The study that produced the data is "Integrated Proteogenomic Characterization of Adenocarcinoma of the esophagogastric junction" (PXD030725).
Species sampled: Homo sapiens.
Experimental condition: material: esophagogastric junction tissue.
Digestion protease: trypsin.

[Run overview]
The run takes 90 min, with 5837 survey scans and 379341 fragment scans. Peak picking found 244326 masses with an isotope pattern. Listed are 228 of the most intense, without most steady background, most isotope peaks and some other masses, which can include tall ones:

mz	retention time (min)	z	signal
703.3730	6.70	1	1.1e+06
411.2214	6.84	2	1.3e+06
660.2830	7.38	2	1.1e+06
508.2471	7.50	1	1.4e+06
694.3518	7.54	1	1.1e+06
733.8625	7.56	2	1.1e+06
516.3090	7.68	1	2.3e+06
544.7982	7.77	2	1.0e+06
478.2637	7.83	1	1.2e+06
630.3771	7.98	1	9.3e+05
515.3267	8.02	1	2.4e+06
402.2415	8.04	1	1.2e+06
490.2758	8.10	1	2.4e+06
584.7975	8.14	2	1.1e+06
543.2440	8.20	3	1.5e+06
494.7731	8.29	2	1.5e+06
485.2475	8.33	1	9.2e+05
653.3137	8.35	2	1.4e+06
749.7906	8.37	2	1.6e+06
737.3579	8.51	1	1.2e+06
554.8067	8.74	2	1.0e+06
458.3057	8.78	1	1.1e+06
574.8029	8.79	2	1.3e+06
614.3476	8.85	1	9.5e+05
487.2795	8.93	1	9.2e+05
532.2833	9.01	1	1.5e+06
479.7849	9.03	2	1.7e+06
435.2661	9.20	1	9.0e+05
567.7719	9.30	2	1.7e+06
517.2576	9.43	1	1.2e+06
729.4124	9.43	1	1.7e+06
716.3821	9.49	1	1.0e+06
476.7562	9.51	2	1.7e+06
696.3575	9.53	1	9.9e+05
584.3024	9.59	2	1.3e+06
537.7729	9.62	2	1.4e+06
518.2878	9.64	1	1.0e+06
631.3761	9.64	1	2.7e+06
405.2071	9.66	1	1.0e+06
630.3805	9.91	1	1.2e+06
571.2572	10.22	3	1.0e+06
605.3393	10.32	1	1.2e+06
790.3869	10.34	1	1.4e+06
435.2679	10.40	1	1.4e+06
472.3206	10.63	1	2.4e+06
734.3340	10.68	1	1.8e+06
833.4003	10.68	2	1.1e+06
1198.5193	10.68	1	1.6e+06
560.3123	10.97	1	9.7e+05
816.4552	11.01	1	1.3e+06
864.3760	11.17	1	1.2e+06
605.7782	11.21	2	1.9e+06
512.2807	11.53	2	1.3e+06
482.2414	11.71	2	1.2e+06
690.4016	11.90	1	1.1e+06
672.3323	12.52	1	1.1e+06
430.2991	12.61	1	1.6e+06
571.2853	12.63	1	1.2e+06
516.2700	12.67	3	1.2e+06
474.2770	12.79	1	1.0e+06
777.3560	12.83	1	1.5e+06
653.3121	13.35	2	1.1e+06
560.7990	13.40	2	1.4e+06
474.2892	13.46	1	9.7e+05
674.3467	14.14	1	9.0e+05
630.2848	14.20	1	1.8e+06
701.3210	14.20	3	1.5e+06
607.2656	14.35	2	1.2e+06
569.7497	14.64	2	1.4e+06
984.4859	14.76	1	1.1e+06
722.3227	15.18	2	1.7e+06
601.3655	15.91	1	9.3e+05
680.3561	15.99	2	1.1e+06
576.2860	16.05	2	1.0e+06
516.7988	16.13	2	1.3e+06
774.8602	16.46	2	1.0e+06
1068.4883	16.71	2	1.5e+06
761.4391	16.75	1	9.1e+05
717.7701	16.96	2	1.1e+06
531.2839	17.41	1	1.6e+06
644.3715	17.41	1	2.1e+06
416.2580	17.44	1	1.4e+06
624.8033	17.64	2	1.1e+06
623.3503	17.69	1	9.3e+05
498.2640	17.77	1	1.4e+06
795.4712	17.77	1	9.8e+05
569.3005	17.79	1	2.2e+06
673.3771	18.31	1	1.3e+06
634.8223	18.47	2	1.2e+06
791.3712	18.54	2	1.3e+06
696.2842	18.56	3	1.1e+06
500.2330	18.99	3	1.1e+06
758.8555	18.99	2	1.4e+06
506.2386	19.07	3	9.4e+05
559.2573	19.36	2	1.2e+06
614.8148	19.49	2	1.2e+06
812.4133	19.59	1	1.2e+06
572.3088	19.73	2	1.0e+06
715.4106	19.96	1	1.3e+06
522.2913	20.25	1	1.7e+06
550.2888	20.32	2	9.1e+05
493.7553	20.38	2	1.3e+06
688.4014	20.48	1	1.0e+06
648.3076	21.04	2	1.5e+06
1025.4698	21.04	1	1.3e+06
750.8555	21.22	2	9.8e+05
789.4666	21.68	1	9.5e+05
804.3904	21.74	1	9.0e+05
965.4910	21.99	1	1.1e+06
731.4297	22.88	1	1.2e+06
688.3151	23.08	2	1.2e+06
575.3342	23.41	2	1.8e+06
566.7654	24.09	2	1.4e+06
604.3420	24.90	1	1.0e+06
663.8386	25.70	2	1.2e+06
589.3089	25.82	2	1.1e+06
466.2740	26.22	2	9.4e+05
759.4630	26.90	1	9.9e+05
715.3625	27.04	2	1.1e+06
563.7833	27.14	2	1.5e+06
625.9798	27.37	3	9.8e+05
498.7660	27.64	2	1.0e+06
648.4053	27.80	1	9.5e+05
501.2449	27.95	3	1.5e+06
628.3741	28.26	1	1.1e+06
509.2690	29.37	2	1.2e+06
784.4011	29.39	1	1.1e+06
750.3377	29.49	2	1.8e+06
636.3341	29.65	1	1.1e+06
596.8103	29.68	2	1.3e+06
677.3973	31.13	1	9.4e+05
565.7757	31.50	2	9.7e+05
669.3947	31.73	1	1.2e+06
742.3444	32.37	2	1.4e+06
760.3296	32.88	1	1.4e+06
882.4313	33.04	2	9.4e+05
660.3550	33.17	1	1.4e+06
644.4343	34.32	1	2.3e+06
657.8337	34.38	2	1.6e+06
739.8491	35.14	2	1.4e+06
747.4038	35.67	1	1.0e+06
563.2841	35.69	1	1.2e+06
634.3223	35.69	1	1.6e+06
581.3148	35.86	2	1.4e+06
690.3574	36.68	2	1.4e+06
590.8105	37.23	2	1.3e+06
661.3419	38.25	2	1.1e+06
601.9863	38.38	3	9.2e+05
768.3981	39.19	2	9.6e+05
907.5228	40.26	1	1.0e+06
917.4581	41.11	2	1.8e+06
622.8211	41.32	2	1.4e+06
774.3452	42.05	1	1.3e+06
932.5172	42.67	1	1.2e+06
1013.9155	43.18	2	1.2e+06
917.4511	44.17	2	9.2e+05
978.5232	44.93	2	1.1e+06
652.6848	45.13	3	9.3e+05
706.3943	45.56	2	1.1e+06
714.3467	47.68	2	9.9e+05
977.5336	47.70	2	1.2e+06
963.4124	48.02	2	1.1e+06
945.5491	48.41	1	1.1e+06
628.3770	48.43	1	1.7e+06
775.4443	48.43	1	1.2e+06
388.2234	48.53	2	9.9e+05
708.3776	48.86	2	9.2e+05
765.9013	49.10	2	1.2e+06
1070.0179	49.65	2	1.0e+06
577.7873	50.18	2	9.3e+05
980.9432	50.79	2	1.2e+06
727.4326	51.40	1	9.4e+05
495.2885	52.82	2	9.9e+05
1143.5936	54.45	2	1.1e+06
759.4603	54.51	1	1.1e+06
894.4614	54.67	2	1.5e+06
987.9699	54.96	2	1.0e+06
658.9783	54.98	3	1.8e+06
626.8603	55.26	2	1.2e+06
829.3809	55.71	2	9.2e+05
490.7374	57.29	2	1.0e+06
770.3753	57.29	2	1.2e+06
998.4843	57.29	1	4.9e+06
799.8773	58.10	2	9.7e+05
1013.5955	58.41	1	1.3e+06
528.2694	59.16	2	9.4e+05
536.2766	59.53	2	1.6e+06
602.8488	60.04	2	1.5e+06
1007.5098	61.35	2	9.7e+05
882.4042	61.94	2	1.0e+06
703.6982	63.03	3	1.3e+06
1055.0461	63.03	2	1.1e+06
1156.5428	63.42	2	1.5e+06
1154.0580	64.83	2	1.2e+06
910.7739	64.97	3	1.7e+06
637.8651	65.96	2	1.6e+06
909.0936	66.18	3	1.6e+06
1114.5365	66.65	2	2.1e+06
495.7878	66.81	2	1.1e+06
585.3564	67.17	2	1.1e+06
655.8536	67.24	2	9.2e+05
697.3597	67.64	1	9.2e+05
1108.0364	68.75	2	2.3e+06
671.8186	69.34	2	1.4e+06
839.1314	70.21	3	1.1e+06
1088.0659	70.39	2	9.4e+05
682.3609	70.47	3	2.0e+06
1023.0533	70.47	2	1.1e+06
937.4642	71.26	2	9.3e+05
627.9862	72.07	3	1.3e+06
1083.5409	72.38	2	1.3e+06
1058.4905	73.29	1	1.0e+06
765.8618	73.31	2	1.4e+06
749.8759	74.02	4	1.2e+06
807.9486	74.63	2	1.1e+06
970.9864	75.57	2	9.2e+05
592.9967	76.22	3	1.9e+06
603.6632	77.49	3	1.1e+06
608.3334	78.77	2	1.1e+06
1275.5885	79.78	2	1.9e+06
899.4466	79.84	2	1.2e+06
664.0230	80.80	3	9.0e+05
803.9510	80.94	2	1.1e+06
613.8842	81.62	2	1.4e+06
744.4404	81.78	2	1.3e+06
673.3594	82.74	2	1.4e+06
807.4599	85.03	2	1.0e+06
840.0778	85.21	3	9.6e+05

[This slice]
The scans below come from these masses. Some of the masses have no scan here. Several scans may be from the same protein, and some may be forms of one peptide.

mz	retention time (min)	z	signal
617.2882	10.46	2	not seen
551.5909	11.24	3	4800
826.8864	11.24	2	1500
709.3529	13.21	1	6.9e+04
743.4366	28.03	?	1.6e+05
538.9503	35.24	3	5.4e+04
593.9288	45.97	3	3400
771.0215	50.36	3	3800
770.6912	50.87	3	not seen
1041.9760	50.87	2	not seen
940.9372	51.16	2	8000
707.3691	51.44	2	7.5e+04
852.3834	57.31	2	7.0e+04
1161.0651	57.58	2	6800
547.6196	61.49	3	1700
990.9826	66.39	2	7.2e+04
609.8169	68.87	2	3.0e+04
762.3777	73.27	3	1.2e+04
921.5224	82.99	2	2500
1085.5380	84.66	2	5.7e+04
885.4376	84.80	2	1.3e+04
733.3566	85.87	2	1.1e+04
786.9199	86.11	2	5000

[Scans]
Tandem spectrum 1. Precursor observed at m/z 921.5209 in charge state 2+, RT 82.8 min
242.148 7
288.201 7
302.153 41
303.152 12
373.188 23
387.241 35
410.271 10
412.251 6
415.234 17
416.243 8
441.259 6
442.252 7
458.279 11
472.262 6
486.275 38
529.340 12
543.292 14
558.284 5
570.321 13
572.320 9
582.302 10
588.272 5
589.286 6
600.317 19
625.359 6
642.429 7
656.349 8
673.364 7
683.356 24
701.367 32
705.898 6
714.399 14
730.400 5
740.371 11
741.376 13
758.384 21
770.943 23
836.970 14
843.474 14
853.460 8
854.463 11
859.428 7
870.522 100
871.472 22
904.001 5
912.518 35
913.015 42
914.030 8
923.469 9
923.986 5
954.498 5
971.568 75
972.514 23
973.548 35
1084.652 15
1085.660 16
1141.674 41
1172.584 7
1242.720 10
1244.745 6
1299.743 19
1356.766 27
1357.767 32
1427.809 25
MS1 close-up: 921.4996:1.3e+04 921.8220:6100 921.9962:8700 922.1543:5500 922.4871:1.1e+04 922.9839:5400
Putative peptide: LGMIAGGTGITPMLQLIR (confidence 99%)
Source protein: NADH-cytochrome b5 reductase 1 (CYB5R1, Q9UHQ9) (or a close relative)
Marked peaks: 242.148 int LQ; 288.201 y2+; 302.153 b3+; 373.188 int MLQ; 387.241 a4+; 415.234 b4+; 458.279 a5+; 486.275 b5+; 529.340 y4+; 543.292 b6+; 572.320 a7+; 582.302 b7-H2O+; 600.317 b7+; 642.429 y5+; 673.364 a8+; 683.356 b8-H2O+; 701.367 b8+; 705.898 y14-NH3++; 714.399 y14++; 740.371 b9-H2O+; 758.384 b9+; 770.943 y15++; 843.474 a10+; 853.460 b10-H2O+; 870.522 y7+; 871.472 b10+; 912.518 parent-H2O++; 913.015 parent-NH3++; 954.498 b11-H2O+; 971.568 y8+; 972.514 b11+; 1084.652 y9+; 1085.660 y9+ iso1; 1141.674 y10+; 1242.720 y11+; 1299.743 y12+; 1356.766 y13+; 1357.767 y13+ iso1; 1427.809 y14+

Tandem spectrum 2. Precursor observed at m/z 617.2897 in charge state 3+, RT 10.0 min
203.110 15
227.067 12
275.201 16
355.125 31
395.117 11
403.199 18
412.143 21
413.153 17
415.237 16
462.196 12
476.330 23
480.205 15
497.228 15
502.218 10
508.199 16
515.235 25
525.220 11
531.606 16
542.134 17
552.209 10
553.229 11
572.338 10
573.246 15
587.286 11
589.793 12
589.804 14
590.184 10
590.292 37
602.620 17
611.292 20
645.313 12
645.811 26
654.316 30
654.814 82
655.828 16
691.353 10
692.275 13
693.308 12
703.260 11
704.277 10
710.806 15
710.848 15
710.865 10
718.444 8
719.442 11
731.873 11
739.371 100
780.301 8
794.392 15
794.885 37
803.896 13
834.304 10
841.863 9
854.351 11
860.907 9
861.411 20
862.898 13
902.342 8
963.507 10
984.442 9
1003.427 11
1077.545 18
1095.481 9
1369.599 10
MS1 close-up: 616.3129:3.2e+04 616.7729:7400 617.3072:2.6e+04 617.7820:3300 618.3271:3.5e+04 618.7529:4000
Putative peptide: EDQGIETDDEKDSLKK (confidence 90%)
Source protein: Isoform 5 of Rab GTPase-activating protein 1-like (RABGAP1L, Q5R372-5) (or a close relative)
Marked peaks: 227.067 b2-H2O+; 355.125 b3-H2O+; 412.143 b4-H2O+; 415.237 y7-H2O++; 525.220 b5-H2O+; 572.338 y5-H2O+; 589.793 y10++; 611.292 parent-H2O+++; 645.313 y11-H2O++; 645.811 y11-NH3++; 654.316 y11++; 710.865 y12++; 718.444 y6+; 739.371 y13++; 794.392 y14-H2O++; 794.885 y14-NH3++; 860.907 y15++; 1077.545 y9+

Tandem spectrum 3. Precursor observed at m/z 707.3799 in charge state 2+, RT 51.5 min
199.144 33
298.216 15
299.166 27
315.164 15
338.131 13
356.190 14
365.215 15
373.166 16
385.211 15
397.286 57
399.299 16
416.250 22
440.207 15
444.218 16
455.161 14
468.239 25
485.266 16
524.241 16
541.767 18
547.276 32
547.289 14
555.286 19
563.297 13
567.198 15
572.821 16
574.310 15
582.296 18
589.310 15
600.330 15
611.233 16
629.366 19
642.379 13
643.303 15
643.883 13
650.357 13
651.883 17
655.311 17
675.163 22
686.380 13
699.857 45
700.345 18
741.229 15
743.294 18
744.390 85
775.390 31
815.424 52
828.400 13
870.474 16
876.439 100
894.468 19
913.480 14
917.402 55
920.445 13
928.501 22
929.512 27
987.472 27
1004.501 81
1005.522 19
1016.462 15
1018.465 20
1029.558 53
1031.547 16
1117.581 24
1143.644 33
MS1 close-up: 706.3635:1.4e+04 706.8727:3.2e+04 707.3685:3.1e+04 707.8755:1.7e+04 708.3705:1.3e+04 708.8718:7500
Putative peptide: DGVLTLAN[Deamidated]NVTPAK (confidence 85%)
Source protein: Microtubule-associated protein 4 (MAP4, P27816)
Marked peaks: 385.211 b4+; 416.250 y4+; 468.239 b5-H2O+; 629.366 y6+; 744.390 y7+; 815.424 y8+; 928.501 y9+; 1029.558 y10+

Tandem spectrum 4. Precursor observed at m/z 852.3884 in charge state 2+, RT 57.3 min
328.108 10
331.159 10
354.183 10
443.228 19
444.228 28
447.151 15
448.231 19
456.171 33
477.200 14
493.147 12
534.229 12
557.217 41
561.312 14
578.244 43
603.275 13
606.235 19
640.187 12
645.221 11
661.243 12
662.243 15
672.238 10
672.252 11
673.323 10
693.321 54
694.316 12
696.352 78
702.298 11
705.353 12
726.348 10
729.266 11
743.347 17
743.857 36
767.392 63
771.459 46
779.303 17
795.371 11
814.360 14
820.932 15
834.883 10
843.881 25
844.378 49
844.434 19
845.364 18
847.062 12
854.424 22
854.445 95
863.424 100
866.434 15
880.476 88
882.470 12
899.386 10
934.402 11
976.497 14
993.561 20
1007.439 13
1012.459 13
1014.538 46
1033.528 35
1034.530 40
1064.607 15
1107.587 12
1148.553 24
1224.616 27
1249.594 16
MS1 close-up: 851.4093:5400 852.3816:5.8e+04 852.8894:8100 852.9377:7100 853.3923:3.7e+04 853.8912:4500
Putative peptide: W[Dioxidation]TC[Carbamidomethyl]C[Carbamidomethyl]ALLAGSEYLK (confidence 90%)
Source protein: Eukaryotic translation initiation factor 3 subunit D (EIF3D, O15371)
Marked peaks: 640.187 b4+; 696.352 y6+; 743.347 y13++; 767.392 y7+; 843.881 parent-NH3++; 844.378 parent-NH3++ iso1; 880.476 y8+; 993.561 y9+; 1064.607 y10+; 1224.616 y11+

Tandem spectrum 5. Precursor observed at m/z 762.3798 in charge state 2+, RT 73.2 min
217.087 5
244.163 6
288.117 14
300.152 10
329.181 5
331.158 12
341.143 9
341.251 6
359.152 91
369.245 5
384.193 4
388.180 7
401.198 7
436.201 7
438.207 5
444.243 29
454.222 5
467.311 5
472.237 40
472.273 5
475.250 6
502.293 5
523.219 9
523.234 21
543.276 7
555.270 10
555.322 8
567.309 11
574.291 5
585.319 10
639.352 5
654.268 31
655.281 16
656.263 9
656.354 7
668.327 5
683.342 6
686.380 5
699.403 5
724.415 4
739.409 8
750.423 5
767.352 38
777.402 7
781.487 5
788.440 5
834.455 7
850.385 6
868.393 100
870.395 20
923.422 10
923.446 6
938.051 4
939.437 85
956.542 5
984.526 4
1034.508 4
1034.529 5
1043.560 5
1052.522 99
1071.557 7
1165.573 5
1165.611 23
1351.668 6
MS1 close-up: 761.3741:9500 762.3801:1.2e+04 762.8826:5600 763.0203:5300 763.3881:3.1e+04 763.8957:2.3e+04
Putative peptide: ATDAILATLMSC[Carbamidomethyl]TR (confidence 99%)
Source protein: Eukaryotic translation initiation factor 3 subunit D (EIF3D, O15371)
Marked peaks: 288.117 b3+; 300.152 int DAI; 331.158 a4+; 341.143 b4-H2O+; 359.152 b4+; 436.201 y3+; 444.243 a5+; 454.222 b5-H2O+; 472.237 b5+; 523.234 y4+; 567.309 b6-H2O+; 574.291 y10-H2O++; 585.319 b6+; 654.268 y5+; 656.354 b7+; 739.409 b8-H2O+; 767.352 y6+; 850.385 y7-H2O+; 868.393 y7+; 939.437 y8+; 1034.508 y9-H2O+; 1052.522 y9+; 1165.611 y10+; 1351.668 y12+

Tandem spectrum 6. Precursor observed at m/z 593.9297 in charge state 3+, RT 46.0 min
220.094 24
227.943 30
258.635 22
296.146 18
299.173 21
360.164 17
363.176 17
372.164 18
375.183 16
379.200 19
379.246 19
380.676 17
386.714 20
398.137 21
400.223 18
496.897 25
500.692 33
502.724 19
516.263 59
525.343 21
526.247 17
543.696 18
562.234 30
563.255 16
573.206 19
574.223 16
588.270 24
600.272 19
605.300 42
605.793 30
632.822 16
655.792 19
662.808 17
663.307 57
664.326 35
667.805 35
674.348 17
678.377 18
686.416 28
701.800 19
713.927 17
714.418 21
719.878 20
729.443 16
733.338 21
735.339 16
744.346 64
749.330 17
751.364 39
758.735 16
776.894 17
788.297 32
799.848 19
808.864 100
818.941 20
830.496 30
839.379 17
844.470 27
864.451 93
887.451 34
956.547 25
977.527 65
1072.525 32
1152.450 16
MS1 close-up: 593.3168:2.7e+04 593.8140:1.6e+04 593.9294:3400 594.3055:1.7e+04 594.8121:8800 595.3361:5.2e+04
Putative peptide: YEYDHWDAAIHGFR (confidence 90%)
Source protein: Alpha-ketoglutarate-dependent dioxygenase alkB homolog 7, mitochondrial (ALKBH7, Q9BT30)
Marked peaks: 258.635 y4++; 379.200 y3+; 516.263 y4+; 605.300 y10++; 662.808 y11++; 735.339 y12-H2O++; 744.346 y12++; 799.848 y13-H2O++; 808.864 y13++; 1072.525 y9+

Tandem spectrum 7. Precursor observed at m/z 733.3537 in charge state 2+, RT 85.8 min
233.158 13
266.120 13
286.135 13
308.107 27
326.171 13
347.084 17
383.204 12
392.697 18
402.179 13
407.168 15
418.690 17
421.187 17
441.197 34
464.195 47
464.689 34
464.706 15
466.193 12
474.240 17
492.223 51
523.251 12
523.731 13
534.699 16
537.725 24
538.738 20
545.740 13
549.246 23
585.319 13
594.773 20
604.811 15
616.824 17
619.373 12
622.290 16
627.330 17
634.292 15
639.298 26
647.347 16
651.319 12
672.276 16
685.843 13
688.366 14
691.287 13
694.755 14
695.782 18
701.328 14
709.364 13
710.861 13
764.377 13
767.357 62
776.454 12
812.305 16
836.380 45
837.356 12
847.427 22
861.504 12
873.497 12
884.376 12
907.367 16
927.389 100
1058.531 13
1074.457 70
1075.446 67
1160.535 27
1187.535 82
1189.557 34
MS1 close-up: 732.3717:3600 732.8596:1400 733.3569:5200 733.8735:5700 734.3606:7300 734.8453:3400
Putative peptide: VPEDPTQC[Carbamidomethyl]FLLF (confidence 99%)
Source protein: NADH-cytochrome b5 reductase 1 (CYB5R1, Q9UHQ9)
Marked peaks: 326.171 b3+; 421.187 int C[Carbamidomethyl]FL; 441.197 b4+; 549.246 int QC[Carbamidomethyl]FL; 639.298 b6+; 767.357 b7+; 927.389 b8+; 1074.457 b9+; 1187.535 b10+

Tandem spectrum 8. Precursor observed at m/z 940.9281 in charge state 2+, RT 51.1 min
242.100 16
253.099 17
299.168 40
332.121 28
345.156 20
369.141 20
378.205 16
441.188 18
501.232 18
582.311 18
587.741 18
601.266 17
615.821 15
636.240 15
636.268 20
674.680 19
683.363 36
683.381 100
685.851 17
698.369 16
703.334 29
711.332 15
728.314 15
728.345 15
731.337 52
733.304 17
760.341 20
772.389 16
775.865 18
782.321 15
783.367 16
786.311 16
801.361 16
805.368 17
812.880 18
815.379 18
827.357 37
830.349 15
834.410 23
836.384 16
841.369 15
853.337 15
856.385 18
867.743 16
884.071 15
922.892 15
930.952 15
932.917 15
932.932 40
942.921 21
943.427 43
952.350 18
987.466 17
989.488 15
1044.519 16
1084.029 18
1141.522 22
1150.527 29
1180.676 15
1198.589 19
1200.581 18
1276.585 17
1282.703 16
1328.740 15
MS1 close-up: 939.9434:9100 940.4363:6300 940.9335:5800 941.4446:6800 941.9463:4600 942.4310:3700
Putative peptide: NLAMEATYINHNFSQQ (confidence 25%)
Source protein: Eukaryotic translation initiation factor 3 subunit D (EIF3D, O15371), if the peptide is right
Marked peaks: 299.168 b3+; 731.337 b7+; 760.341 y6+; 827.357 y14++; 856.385 y7-H2O+; 987.466 y8+; 989.488 b9-H2O+; 1150.527 y9+

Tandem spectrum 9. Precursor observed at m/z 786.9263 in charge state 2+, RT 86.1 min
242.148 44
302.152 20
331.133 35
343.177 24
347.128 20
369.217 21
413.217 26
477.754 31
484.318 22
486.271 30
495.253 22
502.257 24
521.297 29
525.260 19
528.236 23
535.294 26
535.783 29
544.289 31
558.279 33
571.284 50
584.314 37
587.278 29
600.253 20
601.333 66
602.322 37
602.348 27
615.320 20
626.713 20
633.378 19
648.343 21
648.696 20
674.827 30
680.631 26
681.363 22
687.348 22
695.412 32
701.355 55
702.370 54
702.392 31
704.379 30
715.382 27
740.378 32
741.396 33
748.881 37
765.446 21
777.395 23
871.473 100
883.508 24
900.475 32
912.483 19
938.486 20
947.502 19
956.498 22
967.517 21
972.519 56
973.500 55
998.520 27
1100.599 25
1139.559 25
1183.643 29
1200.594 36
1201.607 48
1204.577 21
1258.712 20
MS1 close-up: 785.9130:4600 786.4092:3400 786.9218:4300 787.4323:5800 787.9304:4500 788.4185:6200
Relative to scan 1, the neutral mass is about 269.19 Da lighter. Recurring here: that scan's b3+, b5+, b8+, b10+ and b11+. Shifted by that mass: scan 1's y7+ to 601.333 (y5+ here), y8+ to 702.392 (y6+ here).
Putative peptide: LGMIAGGTGITPMLQL (confidence 90%)
Source protein: NADH-cytochrome b5 reductase 1 (CYB5R1, Q9UHQ9) (or a close relative)
Marked peaks: 242.148 y2-H2O+; 302.152 b3+; 486.271 b5+; 584.314 y5-NH3+; 601.333 y5+; 701.355 b8+; 702.392 y6+; 740.378 b9-H2O+; 871.473 b10+; 956.498 y9-NH3+; 972.519 b11+; 1200.594 b13+; 1201.607 b13+ iso1

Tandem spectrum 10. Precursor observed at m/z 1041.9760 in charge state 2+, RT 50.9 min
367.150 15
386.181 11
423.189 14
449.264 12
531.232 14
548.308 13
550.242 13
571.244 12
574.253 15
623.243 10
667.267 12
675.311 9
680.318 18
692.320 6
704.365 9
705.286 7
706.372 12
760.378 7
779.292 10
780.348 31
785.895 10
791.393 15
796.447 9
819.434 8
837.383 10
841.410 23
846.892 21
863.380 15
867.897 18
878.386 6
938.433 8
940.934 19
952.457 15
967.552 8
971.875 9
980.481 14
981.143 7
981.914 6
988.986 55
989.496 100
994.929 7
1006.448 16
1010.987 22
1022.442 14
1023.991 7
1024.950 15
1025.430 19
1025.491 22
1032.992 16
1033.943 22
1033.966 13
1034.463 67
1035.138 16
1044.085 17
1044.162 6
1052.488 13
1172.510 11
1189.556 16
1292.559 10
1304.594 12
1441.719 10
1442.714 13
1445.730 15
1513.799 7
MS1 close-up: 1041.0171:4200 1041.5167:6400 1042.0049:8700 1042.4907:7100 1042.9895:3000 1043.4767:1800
Putative peptide: AMEATYINHNFSQQC[Carbamidomethyl]LR (confidence 99%)
Source protein: Eukaryotic translation initiation factor 3 subunit D (EIF3D, O15371)
Marked peaks: 667.267 b6+; 704.365 y5+; 780.348 b7+; 791.393 y6+; 867.897 y14-NH3++; 938.433 y7+; 940.934 y15++; 1006.448 y16++; 1032.992 parent-H2O++; 1034.463 y8-H2O+; 1052.488 y8+; 1172.510 y9-NH3+; 1189.556 y9+; 1292.559 b11+

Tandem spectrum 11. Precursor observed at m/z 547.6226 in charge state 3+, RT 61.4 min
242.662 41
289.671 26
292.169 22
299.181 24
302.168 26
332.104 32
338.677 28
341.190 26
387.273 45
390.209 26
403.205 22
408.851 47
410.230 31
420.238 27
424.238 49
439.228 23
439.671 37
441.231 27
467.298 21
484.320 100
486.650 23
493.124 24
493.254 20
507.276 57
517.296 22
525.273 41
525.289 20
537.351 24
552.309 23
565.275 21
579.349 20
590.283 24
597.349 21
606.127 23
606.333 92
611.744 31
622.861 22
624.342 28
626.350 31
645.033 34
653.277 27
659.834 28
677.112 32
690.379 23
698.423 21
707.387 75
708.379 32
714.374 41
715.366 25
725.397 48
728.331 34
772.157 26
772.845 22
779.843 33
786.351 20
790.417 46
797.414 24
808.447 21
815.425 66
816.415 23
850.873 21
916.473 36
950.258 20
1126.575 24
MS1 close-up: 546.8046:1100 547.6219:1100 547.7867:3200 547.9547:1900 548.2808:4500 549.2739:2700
Putative peptide: [Delta:H(2)C(2)]-IFHTVTTTDDPVIR (confidence 90%)
Source protein: Eukaryotic translation initiation factor 3 subunit D (EIF3D, O15371)
Marked peaks: 242.662 y4++; 302.168 int TVT; 387.273 y3+; 424.238 b3+; 439.228 int HTVT; 467.298 y4-NH3+; 484.320 y4+; 507.276 b4-H2O+; 525.289 b4+; 606.333 b5-H2O+; 624.342 b5+; 707.387 b6-H2O+; 714.374 y6+; 725.397 b6+; 797.414 y7-H2O+; 808.447 b7-H2O+; 815.425 y7+; 916.473 y8+

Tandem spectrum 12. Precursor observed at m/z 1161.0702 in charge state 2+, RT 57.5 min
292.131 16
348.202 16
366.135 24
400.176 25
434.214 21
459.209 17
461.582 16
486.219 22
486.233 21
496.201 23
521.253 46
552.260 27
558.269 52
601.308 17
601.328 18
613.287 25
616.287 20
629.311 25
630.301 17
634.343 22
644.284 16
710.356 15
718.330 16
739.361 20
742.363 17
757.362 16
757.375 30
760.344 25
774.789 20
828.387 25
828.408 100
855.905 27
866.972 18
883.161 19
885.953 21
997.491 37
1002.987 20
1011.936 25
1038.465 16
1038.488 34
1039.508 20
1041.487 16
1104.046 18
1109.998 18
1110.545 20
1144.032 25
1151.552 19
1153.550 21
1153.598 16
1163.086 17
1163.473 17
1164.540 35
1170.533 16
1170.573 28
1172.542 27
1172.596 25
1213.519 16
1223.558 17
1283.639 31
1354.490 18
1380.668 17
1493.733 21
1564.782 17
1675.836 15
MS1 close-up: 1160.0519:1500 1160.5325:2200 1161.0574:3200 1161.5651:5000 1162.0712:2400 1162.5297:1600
Putative peptide: SEIEVAQANDIISSTEISSAEK (confidence 90%)
Source protein: Microtubule-associated protein 4 (MAP4, P27816)
Marked peaks: 459.209 b4+; 521.253 y5+; 558.269 b5+; 629.311 b6+; 634.343 y6+; 739.361 b7-H2O+; 757.375 b7+; 828.408 b8+; 1038.488 y10+; 1153.550 b11-NH3+; 1170.573 b11+; 1283.639 b12+; 1493.733 y14+; 1564.782 y15+

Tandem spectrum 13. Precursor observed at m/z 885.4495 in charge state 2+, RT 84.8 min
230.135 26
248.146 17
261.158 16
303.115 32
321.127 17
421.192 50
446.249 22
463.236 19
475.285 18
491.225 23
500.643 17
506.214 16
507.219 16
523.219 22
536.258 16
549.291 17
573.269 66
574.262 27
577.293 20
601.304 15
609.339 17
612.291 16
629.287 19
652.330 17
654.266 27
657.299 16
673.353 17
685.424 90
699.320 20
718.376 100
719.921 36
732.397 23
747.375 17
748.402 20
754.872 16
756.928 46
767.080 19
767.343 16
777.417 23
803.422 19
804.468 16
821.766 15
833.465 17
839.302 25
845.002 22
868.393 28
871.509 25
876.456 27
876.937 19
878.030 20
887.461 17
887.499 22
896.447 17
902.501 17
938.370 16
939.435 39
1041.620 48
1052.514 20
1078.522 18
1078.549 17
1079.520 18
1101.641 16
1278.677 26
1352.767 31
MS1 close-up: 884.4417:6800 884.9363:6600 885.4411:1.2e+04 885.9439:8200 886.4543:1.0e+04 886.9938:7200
Against scan 5, this peptide measures about 246.14 Da heavier. The peaks in common include scan 5's y5+, y6+, y7+, y8+ and y9+. Moved by the same mass: scan 5's b5+ to 718.376 (b7+ here), b7+ to 902.501 (b9+ here).
Putative peptide: VFATDAILATLMSC[Carbamidomethyl]TR (confidence 65%)
Source protein: Eukaryotic translation initiation factor 3 subunit D (EIF3D, O15371), if the peptide is right
Marked peaks: 523.219 y4+; 654.266 y5+; 718.376 b7+; 767.343 y6+; 868.393 y7+; 876.456 parent-H2O++; 876.937 parent-NH3++; 902.501 b9+; 939.435 y8+; 1052.514 y9+

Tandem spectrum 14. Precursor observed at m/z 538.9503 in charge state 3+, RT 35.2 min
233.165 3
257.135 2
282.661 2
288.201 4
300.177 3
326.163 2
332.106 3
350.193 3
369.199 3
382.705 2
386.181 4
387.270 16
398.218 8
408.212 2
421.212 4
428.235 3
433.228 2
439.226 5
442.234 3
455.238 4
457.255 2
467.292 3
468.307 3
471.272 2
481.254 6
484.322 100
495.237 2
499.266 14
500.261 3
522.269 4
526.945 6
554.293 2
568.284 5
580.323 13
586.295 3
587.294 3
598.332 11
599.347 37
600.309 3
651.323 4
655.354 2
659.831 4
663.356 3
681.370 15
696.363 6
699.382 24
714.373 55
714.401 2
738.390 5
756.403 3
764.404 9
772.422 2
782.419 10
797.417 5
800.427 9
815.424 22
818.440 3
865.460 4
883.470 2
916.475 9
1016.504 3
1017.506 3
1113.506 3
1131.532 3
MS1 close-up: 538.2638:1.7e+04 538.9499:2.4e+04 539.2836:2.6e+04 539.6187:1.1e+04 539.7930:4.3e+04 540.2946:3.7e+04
Compared with scan 11, this peptide measures about 26.02 Da lighter. Shared peaks include that scan's y3+, y4+, y6+, y7+ and y8+. Shifted by that mass: that scan's b3+ to 398.218, b4+ to 499.266, b5+ to 598.332, b6+ to 699.382.
Putative peptide: IFHTVTTTDDPVIR (confidence 99%)
Source protein: Eukaryotic translation initiation factor 3 subunit D (EIF3D, O15371)
Marked peaks: 233.165 a2+; 288.201 y2+; 300.177 y5++; 332.106 int TDD; 350.193 b6++; 386.181 int FHT; 387.270 y3+; 398.218 b3+; 408.212 y7++; 439.226 int HTVT; 442.234 b8-H2O++; 467.292 y4-NH3+; 471.272 a4+; 481.254 b4-H2O+; 484.322 y4+; 499.266 b4+; 500.261 y9-H2O++; 580.323 b5-H2O+; 598.332 b5+; 599.347 y5+; 600.309 y11-H2O++; 681.370 b6-H2O+; 696.363 y6-H2O+; 699.382 b6+; 714.373 y6+; 782.419 b7-H2O+; 797.417 y7-H2O+; 800.427 b7+; 815.424 y7+; 883.470 b8-H2O+; 916.475 y8+; 1016.504 b9+; 1017.506 y9+; 1113.506 b10-H2O+; 1131.532 b10+

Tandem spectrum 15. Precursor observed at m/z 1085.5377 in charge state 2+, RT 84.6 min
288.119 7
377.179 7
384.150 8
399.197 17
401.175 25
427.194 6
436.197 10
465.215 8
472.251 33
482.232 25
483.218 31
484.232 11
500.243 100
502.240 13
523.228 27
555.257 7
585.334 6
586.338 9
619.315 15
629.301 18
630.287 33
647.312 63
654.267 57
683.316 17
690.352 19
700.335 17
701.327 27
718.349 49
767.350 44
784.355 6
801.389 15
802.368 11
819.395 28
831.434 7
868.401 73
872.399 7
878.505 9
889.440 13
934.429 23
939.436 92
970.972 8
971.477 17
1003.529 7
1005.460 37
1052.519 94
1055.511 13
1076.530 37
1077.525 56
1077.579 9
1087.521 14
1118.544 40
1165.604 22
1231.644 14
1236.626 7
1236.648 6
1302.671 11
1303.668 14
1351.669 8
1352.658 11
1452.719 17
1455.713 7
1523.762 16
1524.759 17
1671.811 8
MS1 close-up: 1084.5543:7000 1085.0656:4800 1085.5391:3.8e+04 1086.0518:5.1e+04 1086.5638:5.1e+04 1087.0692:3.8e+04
Relative to scan 5, this peptide measures about 646.32 Da heavier. Recurring here: scan 5's y4+, y5+, y6+, y7+, y8+, y9+, y10+ and y12+. Shifted by that mass: that scan's b3+ to 934.429 (b9+ here), b4+ to 1005.460 (b10+ here), b5+ to 1118.544 (b11+ here), b6+ to 1231.644 (b12+ here), b7+ to 1302.671 (b13+ here).
Putative peptide: TQGNVFATDAILATLMSC[Carbamidomethyl]TR (confidence 95%)
Source protein: Eukaryotic translation initiation factor 3 subunit D (EIF3D, O15371)
Marked peaks: 288.119 int ATD; 384.150 b4-NH3+; 399.197 int QGNV; 401.175 b4+; 436.197 y3+; 472.251 a5+; 482.232 b5-H2O+; 483.218 b5-NH3+; 500.243 b5+; 523.228 y4+; 619.315 a6+; 629.301 b6-H2O+; 630.287 b6-NH3+; 647.312 b6+; 654.267 y5+; 690.352 a7+; 700.335 b7-H2O+; 701.327 b7-NH3+; 718.349 b7+; 767.350 y6+; 801.389 b8-H2O+; 802.368 b8-NH3+; 819.395 b8+; 868.401 y7+; 934.429 b9+; 939.436 y8+; 970.972 y18++; 971.477 y18++ iso1; 1005.460 b10+; 1052.519 y9+; 1076.530 parent-H2O++; 1118.544 b11+; 1165.604 y10+; 1231.644 b12+; 1236.648 y11+; 1302.671 b13+; 1303.668 b13+ iso1; 1351.669 y12+; 1452.719 y13+; 1523.762 y14+; 1524.759 y14+ iso1

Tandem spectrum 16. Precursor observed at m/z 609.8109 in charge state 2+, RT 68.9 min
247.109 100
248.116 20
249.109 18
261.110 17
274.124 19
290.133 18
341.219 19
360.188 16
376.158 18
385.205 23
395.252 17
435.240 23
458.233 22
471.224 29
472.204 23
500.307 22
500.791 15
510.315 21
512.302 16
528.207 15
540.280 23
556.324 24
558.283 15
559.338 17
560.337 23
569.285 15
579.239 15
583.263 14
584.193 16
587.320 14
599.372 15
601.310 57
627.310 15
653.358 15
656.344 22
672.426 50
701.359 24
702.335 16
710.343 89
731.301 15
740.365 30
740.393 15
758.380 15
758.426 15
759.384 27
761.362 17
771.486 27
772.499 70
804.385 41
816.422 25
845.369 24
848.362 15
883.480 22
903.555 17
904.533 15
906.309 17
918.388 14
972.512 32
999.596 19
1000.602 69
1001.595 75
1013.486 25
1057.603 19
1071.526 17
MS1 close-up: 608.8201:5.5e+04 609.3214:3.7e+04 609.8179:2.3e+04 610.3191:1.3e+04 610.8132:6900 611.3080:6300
Relative to scan 9, this peptide measures about 354.23 Da lighter. Shared peaks include that scan's b8+ and b11+. Moved by the same mass: scan 9's y5+ to 247.109 (y2+ here).
Putative peptide: LGMIAGGTGITPM (confidence 70%)
Source protein: NADH-cytochrome b5 reductase 1 (CYB5R1, Q9UHQ9) (or a close relative), if the peptide is right
Marked peaks: 247.109 y2+; 701.359 b8+; 740.365 b9-H2O+; 758.380 b9+; 804.385 y9+; 972.512 b11+

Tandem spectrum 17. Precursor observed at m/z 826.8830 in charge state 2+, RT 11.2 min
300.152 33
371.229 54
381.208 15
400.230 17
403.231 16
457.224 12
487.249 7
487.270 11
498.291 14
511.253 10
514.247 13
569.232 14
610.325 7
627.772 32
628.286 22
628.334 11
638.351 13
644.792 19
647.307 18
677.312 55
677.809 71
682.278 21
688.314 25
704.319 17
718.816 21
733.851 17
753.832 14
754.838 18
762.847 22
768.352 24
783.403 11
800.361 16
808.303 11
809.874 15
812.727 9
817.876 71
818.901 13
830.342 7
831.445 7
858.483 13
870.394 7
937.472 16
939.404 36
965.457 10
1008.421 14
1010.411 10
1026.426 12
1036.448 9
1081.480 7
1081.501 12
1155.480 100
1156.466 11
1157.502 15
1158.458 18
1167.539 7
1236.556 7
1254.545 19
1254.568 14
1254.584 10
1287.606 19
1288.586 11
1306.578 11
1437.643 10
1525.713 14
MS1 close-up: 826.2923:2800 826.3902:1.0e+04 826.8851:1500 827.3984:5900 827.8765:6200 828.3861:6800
Putative peptide: EGIVVESNHDSHMAK (confidence 99%)
Source protein: Na(+)/H(+) exchange regulatory cofactor NHE-RF3 (PDZK1, Q5T2W1)
Marked peaks: 300.152 b3+; 381.208 b4-H2O+; 498.291 b5+; 569.232 y10-H2O++; 627.772 y11++; 677.312 y12++; 677.809 y12++ iso1; 688.314 y6+; 733.851 y13++; 753.832 b14++; 817.876 parent-H2O++; 937.472 a9+; 939.404 y8+; 965.457 b9+; 1008.421 y9-H2O+; 1026.426 y9+; 1155.480 y10+; 1167.539 b11+; 1236.556 y11-H2O+; 1254.545 y11+

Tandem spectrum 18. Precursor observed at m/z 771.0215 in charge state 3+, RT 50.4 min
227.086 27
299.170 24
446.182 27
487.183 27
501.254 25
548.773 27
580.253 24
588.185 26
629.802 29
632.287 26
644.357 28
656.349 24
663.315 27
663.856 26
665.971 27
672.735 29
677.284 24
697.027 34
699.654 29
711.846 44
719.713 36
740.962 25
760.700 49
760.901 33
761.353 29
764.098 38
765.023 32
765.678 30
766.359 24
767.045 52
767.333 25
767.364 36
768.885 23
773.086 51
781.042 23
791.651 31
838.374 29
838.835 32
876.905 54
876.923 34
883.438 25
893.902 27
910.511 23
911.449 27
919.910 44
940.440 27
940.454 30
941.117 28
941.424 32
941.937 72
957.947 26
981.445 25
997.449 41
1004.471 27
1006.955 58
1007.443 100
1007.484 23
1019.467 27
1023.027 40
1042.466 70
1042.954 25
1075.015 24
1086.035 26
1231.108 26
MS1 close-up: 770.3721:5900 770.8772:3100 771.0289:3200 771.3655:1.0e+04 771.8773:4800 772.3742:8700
Putative peptide: NLAMEATYINHN[Deamidated]FSQQC[Carbamidomethyl]LR (confidence 25%); NLAMEATYINHNFSQ[Deamidated]QC[Carbamidomethyl]LR (confidence 10%); NLAMEATYIN[Deamidated]HNFSQQC[Carbamidomethyl]LR (confidence 10%); NLAMEATYINHNFSQQ[Deamidated]C[Carbamidomethyl]LR (confidence 10%)
Source protein: Eukaryotic translation initiation factor 3 subunit D (EIF3D, O15371), if the peptide is right
Marked peaks, assuming the first: 299.170 b3+; 629.802 b11++; 765.023 parent-H2O+++; 876.905 y14++; 941.424 y15++; 1006.955 y16++; 1007.484 b9+; 1042.466 y17++

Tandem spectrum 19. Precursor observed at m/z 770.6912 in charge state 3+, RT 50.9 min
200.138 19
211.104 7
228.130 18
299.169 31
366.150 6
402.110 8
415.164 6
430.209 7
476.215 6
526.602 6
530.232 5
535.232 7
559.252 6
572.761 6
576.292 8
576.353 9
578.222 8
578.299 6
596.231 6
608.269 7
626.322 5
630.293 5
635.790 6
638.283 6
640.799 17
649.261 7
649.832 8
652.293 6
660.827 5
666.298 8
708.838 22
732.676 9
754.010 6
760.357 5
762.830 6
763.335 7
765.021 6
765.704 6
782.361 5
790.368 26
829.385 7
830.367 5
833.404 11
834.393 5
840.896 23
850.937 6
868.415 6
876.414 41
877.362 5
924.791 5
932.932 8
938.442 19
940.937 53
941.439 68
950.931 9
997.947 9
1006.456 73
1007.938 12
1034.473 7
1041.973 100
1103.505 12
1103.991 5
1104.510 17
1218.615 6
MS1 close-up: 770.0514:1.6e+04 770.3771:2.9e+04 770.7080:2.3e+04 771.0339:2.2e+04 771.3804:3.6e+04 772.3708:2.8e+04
Relative to scan 10, this peptide measures about 227.11 Da heavier. Recurring here: that scan's y7+, y15++ and y16++.
Putative peptide: NLAMEATYINHNFSQQC[Carbamidomethyl]LR (confidence 99%)
Source protein: Eukaryotic translation initiation factor 3 subunit D (EIF3D, O15371)
Marked peaks: 200.138 a2+; 211.104 b2-NH3+; 228.130 b2+; 299.169 b3+; 366.150 int NHN; 430.209 b4+; 559.252 b5+; 576.292 y4+; 630.293 b6+; 652.293 y10++; 708.838 y11++; 732.676 y18+++; 760.357 b13++; 765.021 parent-NH3+++; 790.368 y12++; 840.896 y13++; 876.414 y14++; 877.362 b8-NH3+; 938.442 y7+; 940.937 y15++; 941.439 y15++ iso1; 997.947 y16-NH3++; 1006.456 y16++; 1034.473 y8-H2O+; 1041.973 y17++; 1103.505 b10-H2O+; 1104.510 b10-NH3+

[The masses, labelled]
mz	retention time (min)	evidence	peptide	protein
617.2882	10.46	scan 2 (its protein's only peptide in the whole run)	EDQGIETDDEKDSLKK	RABGAP1L (or a close relative) (rests on one peptide)
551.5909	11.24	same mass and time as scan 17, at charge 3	EGIVVESNHDSHMAK	PDZK1
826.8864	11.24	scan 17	EGIVVESNHDSHMAK	PDZK1
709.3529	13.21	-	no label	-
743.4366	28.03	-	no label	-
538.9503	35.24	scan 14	IFHTVTTTDDPVIR	EIF3D
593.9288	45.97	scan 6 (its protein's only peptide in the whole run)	YEYDHWDAAIHGFR	ALKBH7 (rests on one peptide)
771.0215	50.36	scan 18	NLAMEATYINHN[Deamidated]FSQQC[Carbamidomethyl]LR (only a guess)	EIF3D, if the peptide is right
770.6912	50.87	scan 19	NLAMEATYINHNFSQQC[Carbamidomethyl]LR	EIF3D
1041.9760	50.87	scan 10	AMEATYINHNFSQQC[Carbamidomethyl]LR	EIF3D
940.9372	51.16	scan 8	NLAMEATYINHNFSQQ (only a guess)	EIF3D, if the peptide is right
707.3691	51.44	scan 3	DGVLTLAN[Deamidated]NVTPAK	MAP4
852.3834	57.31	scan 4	W[Dioxidation]TC[Carbamidomethyl]C[Carbamidomethyl]ALLAGSEYLK	EIF3D
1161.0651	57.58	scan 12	SEIEVAQANDIISSTEISSAEK	MAP4
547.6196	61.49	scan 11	[Delta:H(2)C(2)]-IFHTVTTTDDPVIR	EIF3D
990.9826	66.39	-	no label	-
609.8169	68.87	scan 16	LGMIAGGTGITPM (uncertain)	CYB5R1 (or a close relative), if the peptide is right
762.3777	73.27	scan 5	ATDAILATLMSC[Carbamidomethyl]TR	EIF3D
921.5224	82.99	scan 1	LGMIAGGTGITPMLQLIR	CYB5R1 (or a close relative)
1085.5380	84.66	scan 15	TQGNVFATDAILATLMSC[Carbamidomethyl]TR	EIF3D
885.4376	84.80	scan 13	VFATDAILATLMSC[Carbamidomethyl]TR (uncertain)	EIF3D, if the peptide is right
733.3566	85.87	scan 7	VPEDPTQC[Carbamidomethyl]FLLF	CYB5R1
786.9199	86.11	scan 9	LGMIAGGTGITPMLQL	CYB5R1 (or a close relative)

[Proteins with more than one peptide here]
- Scans 1, 7 and 9: 3 peptides of NADH-cytochrome b5 reductase 1 (CYB5R1, Q9UHQ9). These scans cover residues 179-196 and 201-212 of its 305 residues. 2 of the peptides could also come from a close relative. Scan 16 may belong here too.
- Scans 3 and 12: 2 peptides of Microtubule-associated protein 4 (MAP4, P27816). These scans cover residues 414-435 and 561-574 of its 1152 residues.
- Scans 4, 5, 10, 11, 14, 15 and 19: 6 peptides of Eukaryotic translation initiation factor 3 subunit D (EIF3D, O15371). These scans cover residues 223-236, 241-260, 311-329 and 435-448 of its 548 residues. Scans 8, 13 and 18 may belong here too.